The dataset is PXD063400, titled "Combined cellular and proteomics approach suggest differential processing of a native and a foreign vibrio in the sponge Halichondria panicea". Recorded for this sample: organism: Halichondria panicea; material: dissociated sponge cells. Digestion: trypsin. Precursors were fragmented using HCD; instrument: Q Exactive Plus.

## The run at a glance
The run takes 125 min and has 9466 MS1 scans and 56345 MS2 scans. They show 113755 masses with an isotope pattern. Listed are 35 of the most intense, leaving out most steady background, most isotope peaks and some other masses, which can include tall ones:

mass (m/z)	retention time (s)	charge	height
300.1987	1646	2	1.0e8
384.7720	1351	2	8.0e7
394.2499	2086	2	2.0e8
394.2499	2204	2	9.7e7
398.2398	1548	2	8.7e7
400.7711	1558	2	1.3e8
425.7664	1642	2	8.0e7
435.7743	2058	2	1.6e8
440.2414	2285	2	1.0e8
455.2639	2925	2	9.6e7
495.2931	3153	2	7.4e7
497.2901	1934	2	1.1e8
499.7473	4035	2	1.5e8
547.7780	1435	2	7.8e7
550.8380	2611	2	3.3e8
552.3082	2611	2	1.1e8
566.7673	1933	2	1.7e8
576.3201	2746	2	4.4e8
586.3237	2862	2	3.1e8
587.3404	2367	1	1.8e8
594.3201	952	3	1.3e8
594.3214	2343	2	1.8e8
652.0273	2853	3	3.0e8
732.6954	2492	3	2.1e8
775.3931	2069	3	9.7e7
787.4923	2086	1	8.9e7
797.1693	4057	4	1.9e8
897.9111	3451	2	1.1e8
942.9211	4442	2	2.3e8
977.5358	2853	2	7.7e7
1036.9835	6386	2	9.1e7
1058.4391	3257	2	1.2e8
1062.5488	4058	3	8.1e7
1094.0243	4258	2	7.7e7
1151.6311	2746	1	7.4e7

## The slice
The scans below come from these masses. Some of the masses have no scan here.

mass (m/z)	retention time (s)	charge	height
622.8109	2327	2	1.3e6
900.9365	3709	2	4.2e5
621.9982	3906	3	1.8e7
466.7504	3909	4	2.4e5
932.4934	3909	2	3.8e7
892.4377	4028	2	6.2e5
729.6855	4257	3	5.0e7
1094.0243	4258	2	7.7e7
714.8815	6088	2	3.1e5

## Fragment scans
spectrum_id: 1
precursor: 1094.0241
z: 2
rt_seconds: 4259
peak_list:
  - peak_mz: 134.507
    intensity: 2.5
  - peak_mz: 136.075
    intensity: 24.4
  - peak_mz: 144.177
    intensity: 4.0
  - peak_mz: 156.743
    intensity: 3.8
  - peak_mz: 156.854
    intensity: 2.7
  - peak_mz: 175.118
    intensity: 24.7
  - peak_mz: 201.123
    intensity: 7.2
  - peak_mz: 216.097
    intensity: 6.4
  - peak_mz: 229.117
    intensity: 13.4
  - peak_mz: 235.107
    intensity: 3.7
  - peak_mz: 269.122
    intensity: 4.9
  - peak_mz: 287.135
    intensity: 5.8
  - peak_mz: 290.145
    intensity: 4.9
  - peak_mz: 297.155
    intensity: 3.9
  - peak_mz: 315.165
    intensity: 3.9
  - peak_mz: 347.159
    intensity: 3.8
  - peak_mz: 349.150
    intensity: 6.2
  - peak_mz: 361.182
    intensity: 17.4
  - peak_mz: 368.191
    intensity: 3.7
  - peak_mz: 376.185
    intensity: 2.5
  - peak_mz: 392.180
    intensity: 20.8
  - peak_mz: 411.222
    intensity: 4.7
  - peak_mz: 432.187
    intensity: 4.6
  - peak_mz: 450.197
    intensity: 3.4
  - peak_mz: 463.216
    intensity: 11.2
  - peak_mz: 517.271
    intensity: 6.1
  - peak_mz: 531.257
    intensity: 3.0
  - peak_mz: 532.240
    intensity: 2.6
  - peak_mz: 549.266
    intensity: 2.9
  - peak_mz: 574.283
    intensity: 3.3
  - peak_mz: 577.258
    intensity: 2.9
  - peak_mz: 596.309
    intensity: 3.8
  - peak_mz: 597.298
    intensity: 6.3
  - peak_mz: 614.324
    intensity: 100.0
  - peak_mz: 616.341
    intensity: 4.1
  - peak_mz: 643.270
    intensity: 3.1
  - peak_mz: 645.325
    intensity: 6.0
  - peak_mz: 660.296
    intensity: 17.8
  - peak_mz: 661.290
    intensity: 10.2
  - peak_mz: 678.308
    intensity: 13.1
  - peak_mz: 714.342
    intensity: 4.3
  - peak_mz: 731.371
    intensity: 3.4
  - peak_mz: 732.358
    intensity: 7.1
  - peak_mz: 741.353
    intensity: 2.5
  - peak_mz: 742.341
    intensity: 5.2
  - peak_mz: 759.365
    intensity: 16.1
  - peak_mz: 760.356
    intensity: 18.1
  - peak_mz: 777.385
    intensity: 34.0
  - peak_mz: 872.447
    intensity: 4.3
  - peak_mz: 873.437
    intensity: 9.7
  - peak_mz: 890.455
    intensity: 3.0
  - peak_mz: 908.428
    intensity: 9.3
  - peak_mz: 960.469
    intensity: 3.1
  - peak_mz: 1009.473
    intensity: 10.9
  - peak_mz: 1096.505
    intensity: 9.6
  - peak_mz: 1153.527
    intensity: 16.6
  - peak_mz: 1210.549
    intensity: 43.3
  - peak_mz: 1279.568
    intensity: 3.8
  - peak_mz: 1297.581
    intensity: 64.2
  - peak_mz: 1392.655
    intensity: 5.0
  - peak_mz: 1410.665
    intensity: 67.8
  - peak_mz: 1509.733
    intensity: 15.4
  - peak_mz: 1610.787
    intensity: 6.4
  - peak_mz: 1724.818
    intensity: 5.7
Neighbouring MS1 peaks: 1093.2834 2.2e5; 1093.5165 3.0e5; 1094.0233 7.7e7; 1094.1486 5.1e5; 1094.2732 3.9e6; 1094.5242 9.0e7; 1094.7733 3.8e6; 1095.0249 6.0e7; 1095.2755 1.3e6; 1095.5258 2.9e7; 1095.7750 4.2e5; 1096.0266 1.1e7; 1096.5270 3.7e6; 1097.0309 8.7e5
Marked peaks:
175.12 → y1 +R
361.18 → y3 +EG
678.31 → y6 +SET
777.39 → y7 +V
890.46 → y8 +L
216.10 → b3 +GSA
1210.55 → b12
1297.58 → b13 +S
1410.67 → b14 +L
1509.73 → b15 +V
660.30 → y6-H2O
661.29 → y6-NH3
759.37 → y7-H2O
760.36 → y7-NH3
872.45 → y8-H2O
873.44 → y8-NH3
960.47 → y9-NH3
1279.57 → b13-H2O
1392.66 → b14-H2O
201.12 → int SL
229.12 → int DL
Call: GSAHGDLDELKSSLVSETEGR (0.70)

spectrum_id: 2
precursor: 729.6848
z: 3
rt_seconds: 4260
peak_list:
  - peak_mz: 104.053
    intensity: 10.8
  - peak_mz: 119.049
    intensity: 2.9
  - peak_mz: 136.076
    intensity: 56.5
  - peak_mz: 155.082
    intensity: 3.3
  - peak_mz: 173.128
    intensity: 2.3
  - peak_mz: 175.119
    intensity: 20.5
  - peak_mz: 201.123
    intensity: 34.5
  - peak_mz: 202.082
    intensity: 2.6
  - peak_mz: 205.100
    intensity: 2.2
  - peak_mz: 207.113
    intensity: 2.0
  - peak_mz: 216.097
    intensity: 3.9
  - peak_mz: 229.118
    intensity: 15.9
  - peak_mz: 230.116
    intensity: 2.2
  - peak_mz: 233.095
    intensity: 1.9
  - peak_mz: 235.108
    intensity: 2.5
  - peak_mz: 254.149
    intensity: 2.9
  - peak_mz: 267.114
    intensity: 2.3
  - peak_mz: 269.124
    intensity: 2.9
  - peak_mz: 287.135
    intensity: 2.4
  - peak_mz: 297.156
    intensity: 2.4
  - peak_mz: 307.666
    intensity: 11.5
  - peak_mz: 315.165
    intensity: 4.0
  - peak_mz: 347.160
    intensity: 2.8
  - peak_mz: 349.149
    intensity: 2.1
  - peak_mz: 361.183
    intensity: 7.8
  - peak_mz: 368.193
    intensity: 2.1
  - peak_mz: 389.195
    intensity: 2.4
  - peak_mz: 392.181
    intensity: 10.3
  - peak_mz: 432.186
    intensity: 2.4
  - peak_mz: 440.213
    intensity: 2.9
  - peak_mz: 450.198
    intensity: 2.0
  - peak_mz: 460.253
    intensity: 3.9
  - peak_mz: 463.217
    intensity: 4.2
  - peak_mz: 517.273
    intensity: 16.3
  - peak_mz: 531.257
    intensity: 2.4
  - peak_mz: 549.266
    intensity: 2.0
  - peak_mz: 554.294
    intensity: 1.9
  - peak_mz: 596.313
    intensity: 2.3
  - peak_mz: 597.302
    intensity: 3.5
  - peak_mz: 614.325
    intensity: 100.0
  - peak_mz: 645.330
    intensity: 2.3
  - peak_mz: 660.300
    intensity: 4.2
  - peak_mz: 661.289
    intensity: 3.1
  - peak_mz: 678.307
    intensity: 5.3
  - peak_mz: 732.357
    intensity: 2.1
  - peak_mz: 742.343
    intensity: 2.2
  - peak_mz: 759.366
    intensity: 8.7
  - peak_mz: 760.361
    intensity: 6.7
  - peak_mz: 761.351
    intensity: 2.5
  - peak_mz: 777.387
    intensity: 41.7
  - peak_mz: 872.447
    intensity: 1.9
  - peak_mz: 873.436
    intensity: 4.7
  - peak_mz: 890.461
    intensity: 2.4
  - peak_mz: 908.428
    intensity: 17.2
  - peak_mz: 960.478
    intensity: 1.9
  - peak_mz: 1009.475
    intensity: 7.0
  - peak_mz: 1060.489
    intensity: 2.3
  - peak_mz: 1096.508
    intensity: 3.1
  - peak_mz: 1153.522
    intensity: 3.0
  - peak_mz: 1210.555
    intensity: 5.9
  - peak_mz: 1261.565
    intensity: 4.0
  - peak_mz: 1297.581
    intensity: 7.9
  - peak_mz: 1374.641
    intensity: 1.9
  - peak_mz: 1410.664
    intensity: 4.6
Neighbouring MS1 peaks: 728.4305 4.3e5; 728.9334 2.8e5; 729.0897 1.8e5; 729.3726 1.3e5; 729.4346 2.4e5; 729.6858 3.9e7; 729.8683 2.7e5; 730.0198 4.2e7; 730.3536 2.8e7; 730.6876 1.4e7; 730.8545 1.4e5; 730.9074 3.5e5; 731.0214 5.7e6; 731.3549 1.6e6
Marked peaks:
175.12 → y1 +R
361.18 → y3 +EG
678.31 → y6 +SET
777.39 → y7 +V
389.20 → y7^2+
890.46 → y8 +L
216.10 → b3 +GSA
1210.56 → b12
1297.58 → b13 +S
1410.66 → b14 +L
287.14 → y5-H2O^2+
660.30 → y6-H2O
661.29 → y6-NH3
759.37 → y7-H2O
760.36 → y7-NH3
872.45 → y8-H2O
873.44 → y8-NH3
960.48 → y9-NH3
Call: GSAHGDLDELKSSLVSETEGR (0.90)

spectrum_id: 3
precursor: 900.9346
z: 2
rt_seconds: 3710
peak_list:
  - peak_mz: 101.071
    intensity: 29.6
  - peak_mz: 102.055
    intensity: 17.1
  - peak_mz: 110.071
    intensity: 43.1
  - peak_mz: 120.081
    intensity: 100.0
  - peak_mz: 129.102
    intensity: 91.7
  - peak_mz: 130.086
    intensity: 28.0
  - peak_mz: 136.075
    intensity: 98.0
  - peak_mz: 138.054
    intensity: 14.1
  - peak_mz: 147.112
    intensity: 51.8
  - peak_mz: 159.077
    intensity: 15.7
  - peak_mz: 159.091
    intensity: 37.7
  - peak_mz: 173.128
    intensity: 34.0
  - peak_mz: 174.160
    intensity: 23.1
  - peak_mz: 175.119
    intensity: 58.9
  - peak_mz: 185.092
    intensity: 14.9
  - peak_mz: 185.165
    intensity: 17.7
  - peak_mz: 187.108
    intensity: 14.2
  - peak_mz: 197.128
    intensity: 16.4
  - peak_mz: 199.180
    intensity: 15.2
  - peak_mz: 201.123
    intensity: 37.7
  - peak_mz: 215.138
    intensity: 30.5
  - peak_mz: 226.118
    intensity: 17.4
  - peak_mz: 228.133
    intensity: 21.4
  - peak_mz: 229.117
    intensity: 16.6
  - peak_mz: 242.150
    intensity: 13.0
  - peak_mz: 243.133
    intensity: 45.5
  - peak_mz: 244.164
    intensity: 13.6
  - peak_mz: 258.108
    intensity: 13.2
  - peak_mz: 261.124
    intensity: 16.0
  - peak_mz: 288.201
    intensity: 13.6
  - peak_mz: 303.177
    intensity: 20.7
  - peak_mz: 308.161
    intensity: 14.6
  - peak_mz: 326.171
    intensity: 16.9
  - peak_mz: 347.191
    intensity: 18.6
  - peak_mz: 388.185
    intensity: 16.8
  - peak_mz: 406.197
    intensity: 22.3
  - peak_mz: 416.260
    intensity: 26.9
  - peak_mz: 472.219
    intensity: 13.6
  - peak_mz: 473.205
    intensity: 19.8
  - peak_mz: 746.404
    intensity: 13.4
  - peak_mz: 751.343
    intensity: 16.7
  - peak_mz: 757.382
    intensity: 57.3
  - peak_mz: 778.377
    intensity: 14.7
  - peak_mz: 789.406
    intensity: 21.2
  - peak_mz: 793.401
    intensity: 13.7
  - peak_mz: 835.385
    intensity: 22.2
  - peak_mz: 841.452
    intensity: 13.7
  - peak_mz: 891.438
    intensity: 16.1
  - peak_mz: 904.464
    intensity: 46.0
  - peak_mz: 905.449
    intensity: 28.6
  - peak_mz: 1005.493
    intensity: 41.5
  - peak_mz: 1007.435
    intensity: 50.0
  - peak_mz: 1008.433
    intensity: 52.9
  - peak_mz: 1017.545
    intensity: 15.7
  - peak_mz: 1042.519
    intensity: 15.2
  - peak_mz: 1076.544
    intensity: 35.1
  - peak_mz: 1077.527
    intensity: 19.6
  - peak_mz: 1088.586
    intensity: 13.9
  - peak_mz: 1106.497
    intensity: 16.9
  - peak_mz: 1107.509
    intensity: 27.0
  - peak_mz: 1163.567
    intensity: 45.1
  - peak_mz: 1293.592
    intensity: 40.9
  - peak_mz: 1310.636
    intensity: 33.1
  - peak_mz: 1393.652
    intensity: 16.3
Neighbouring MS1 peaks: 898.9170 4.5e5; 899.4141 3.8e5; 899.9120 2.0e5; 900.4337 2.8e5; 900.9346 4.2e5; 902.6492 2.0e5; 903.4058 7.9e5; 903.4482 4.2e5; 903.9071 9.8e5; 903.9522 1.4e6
Marked peaks:
175.12 → y1 +R
303.18 → y2 +Q
757.38 → y6
1005.49 → y8 +TF
1076.54 → y9 +A
1163.57 → y10 +S
1310.64 → y11 +F
326.17 → b3-NH3
472.22 → b4-H2O
473.21 → b4-NH3
101.07 → a1
102.06 → imm(E)
120.08 → imm(F)
Call: QTLM(+15.99)FSATFPEEVQR with an M+1 precursor (0.95)

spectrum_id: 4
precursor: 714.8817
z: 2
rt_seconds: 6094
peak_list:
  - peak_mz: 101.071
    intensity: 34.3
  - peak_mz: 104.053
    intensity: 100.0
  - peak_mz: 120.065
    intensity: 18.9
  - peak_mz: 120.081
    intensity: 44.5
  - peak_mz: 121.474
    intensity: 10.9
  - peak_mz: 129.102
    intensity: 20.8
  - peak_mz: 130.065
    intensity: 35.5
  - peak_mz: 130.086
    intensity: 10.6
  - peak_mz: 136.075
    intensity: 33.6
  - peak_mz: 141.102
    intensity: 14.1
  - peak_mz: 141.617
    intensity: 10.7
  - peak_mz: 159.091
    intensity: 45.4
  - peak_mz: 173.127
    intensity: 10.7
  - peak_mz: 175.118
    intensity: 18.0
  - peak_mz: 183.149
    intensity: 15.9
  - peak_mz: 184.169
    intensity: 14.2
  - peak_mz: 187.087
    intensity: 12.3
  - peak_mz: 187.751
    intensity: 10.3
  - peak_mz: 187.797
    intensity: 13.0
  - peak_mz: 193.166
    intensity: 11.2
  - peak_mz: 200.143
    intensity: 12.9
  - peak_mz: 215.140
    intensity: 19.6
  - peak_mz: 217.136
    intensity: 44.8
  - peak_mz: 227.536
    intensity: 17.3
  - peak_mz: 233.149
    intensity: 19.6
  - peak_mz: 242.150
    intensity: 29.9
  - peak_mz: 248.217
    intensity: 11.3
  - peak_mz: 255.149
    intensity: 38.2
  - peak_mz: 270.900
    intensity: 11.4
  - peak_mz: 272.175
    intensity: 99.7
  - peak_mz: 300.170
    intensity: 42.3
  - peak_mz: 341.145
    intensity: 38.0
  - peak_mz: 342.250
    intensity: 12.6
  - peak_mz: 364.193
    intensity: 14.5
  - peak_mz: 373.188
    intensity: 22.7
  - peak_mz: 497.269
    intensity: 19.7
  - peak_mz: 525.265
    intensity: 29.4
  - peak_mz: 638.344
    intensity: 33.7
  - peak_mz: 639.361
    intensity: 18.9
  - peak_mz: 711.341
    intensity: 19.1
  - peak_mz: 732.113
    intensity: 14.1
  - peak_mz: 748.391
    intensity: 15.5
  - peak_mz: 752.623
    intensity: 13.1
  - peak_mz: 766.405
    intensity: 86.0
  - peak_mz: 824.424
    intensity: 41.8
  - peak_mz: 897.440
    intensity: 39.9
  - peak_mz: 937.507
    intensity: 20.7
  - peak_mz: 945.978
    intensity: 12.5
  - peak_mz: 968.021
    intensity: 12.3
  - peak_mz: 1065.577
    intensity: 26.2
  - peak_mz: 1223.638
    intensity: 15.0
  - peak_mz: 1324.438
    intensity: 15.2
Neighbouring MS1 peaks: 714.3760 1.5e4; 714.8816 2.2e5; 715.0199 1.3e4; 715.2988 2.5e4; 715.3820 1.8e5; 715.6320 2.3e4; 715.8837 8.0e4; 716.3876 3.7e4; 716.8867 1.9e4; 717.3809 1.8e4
Marked peaks:
120.07 → y1 +T
233.15 → y2 +I
364.19 → y3 +M
300.17 → b2 +WL
711.34 → b7
824.42 → b8 +L
937.51 → b9 +L
1065.58 → b10 +Q
215.14 → y2-H2O
272.18 → a2
341.15 → int PAGD
373.19 → int LQM
525.27 → int PAGDAL
101.07 → imm(Q)
104.05 → imm(M)
159.09 → imm(W)
Call: WLPAGDALLQMIT (0.99)

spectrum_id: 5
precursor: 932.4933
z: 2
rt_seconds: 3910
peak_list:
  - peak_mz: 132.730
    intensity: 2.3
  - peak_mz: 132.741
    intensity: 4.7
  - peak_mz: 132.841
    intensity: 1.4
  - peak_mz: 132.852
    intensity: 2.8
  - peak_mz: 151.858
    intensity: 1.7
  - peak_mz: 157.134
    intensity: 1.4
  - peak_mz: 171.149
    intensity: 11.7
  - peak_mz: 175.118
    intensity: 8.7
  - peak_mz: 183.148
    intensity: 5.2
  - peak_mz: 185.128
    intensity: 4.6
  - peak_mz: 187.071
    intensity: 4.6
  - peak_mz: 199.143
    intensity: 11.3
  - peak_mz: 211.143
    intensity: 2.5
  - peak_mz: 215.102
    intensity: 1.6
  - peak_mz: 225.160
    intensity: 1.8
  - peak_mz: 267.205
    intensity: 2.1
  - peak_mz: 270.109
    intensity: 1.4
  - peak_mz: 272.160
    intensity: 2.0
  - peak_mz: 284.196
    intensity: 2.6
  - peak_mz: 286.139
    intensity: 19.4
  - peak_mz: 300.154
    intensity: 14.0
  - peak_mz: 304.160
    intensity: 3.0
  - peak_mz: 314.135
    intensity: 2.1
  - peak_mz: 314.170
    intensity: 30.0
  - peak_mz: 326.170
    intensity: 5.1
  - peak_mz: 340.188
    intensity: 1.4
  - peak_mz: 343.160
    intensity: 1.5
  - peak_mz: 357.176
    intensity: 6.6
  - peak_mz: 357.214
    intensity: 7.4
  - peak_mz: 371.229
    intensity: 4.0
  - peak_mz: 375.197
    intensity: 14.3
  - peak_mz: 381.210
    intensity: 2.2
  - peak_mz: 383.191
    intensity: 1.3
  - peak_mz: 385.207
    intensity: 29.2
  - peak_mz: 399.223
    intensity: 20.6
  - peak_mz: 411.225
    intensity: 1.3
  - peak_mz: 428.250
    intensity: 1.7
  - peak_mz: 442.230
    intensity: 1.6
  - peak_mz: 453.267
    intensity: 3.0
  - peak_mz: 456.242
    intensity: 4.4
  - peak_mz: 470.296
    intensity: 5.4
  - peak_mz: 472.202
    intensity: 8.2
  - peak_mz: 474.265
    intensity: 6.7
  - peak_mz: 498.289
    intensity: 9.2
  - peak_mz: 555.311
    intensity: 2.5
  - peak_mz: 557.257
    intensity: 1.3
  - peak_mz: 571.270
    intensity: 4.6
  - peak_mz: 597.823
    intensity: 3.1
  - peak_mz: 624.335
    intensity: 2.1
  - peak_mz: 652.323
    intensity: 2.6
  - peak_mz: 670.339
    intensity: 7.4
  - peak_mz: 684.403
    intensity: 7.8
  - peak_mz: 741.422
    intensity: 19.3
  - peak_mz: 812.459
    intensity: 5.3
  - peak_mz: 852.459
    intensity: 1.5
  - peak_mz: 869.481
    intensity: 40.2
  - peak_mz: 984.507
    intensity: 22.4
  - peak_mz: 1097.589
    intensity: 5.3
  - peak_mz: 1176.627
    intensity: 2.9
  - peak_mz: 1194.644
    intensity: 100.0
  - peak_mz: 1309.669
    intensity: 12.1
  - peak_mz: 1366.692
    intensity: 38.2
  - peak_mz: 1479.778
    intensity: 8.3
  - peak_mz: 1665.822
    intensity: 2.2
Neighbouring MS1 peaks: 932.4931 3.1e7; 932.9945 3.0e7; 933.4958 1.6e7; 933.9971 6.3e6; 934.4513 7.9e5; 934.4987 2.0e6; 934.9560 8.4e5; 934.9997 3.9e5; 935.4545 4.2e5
Marked peaks:
175.12 → y1 +R
1309.67 → y10
1366.69 → y11 +G
1479.78 → y12 +L
185.13 → b2 +AI
314.17 → b3 +E
385.21 → b4 +A
498.29 → b5 +L
555.31 → b6 +G
624.34 → b7-H2O
157.13 → a2
357.21 → a4
470.30 → a5
Call: AIEALGSTEIRNMRFR (0.90)

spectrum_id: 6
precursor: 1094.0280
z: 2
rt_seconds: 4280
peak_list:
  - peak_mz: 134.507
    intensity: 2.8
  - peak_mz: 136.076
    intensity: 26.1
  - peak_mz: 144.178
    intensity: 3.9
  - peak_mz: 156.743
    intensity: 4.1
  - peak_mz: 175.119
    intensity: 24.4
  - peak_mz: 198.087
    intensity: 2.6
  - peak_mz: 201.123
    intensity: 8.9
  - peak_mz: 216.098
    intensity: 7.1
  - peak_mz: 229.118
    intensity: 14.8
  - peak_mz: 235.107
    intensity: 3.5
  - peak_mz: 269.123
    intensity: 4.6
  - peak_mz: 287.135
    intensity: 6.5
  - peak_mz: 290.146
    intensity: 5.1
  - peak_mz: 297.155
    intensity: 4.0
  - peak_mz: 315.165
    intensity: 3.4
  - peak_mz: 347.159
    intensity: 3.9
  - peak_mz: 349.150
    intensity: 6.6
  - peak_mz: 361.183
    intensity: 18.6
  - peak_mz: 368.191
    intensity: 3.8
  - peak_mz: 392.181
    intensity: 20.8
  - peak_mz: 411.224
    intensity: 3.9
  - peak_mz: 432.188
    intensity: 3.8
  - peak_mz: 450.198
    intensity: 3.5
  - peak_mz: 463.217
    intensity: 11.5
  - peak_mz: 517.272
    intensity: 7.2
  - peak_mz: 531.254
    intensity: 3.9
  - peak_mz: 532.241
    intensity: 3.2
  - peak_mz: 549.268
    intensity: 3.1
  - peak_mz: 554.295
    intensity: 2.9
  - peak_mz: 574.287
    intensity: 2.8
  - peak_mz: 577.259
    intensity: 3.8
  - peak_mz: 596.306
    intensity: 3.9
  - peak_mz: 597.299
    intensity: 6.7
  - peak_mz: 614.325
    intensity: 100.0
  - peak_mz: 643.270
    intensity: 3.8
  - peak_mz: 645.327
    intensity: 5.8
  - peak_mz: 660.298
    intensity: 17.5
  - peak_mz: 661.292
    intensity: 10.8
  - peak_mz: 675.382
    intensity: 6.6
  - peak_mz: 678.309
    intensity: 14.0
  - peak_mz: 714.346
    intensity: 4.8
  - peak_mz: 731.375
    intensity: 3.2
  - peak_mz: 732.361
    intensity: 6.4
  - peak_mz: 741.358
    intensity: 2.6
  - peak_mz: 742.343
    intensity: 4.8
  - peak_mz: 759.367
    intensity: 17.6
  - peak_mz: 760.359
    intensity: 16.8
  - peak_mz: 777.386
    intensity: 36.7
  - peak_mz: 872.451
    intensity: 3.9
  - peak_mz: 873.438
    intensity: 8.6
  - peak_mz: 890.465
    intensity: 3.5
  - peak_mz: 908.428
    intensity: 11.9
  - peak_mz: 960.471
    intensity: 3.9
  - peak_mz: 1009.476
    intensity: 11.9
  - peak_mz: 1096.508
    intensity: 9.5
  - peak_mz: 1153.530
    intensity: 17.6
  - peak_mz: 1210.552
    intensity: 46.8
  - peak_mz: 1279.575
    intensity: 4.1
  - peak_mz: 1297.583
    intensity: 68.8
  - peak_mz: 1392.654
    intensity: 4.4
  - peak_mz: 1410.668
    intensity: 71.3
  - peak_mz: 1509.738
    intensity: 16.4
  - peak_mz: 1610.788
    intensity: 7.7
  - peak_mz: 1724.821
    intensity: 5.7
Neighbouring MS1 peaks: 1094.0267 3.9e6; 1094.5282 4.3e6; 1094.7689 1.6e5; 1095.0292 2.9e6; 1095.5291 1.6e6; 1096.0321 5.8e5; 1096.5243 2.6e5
The same neutral mass as scan 2, at another charge and at about the same time. Shared peaks include that scan's b12, b13, b14, y1, y3, y6, y7 and y8.
Marked peaks:
175.12 → y1 +R
361.18 → y3 +EG
678.31 → y6 +SET
777.39 → y7 +V
890.47 → y8 +L
216.10 → b3 +GSA
1210.55 → b12
1297.58 → b13 +S
1410.67 → b14 +L
1509.74 → b15 +V
660.30 → y6-H2O
759.37 → y7-H2O
760.36 → y7-NH3
872.45 → y8-H2O
873.44 → y8-NH3
960.47 → y9-NH3
198.09 → b3-H2O
1279.58 → b13-H2O
1392.65 → b14-H2O
201.12 → int SL
229.12 → int DL
Call: GSAHGDLDELKSSLVSETEGR (0.80)

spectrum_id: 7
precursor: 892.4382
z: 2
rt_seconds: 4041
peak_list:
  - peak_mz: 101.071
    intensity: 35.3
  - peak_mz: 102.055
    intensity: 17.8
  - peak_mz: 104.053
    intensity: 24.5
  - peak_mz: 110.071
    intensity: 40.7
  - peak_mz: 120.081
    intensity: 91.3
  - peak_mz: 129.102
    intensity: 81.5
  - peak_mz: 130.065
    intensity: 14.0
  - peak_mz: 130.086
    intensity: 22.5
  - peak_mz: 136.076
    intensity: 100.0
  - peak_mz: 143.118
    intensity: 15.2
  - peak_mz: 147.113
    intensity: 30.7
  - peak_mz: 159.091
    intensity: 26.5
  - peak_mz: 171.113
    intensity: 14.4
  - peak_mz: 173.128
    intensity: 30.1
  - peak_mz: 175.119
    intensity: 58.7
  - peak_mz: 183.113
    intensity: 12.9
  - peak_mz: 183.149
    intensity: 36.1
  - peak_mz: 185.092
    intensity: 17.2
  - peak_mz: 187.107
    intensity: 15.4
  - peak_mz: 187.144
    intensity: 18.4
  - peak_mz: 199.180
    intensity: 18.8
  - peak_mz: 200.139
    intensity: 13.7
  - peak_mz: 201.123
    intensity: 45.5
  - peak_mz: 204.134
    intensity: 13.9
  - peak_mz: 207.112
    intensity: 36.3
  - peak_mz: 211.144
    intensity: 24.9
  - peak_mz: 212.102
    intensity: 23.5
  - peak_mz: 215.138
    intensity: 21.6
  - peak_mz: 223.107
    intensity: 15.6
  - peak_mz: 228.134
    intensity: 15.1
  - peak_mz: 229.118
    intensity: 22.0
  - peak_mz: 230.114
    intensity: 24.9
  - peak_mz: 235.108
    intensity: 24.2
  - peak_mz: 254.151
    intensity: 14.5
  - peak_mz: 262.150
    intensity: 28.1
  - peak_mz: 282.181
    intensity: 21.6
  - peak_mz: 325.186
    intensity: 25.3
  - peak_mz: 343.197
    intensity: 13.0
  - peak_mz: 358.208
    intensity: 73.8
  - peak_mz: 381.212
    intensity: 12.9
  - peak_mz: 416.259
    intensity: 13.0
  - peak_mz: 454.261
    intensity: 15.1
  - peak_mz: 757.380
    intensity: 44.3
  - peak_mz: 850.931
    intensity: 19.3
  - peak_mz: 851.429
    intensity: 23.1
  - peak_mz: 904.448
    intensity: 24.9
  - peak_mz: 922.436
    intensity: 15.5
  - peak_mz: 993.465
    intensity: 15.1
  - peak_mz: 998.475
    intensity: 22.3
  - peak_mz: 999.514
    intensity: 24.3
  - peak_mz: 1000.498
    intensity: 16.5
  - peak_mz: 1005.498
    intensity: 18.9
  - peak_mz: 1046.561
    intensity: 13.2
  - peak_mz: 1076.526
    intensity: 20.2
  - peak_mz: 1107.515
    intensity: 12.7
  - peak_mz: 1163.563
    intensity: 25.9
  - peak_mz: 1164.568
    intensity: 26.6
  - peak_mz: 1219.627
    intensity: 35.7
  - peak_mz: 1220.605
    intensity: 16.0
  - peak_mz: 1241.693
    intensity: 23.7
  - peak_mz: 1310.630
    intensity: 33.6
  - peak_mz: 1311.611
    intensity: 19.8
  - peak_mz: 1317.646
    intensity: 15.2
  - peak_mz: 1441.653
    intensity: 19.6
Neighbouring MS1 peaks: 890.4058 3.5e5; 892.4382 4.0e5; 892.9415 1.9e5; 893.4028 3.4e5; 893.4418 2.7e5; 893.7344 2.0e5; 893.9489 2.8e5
Marked peaks:
175.12 → y1 +R
757.38 → y6
904.45 → y7 +F
1005.50 → y8 +T
1076.53 → y9 +A
1163.56 → y10 +S
1310.63 → y11 +F
1441.65 → y12 +M
230.11 → b2 +QT
343.20 → b3 +L
212.10 → b2-H2O
325.19 → b3-H2O
1107.52 → b10-NH3
101.07 → a1
102.06 → imm(E)
104.05 → imm(M)
120.08 → imm(F)
1164.57 → y10 isotope
Call: QTLMFSATFPEEVQR (0.99)

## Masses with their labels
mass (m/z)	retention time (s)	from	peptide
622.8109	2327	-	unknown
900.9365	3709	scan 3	QTLM(+15.99)FSATFPEEVQR with an M+1 precursor
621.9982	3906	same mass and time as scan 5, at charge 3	AIEALGSTEIRNMRFR
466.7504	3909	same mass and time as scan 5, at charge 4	AIEALGSTEIRNMRFR
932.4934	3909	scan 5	AIEALGSTEIRNMRFR
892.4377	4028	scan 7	QTLMFSATFPEEVQR
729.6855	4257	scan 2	GSAHGDLDELKSSLVSETEGR
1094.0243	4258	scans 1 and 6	GSAHGDLDELKSSLVSETEGR (uncertain)
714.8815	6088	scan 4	WLPAGDALLQMIT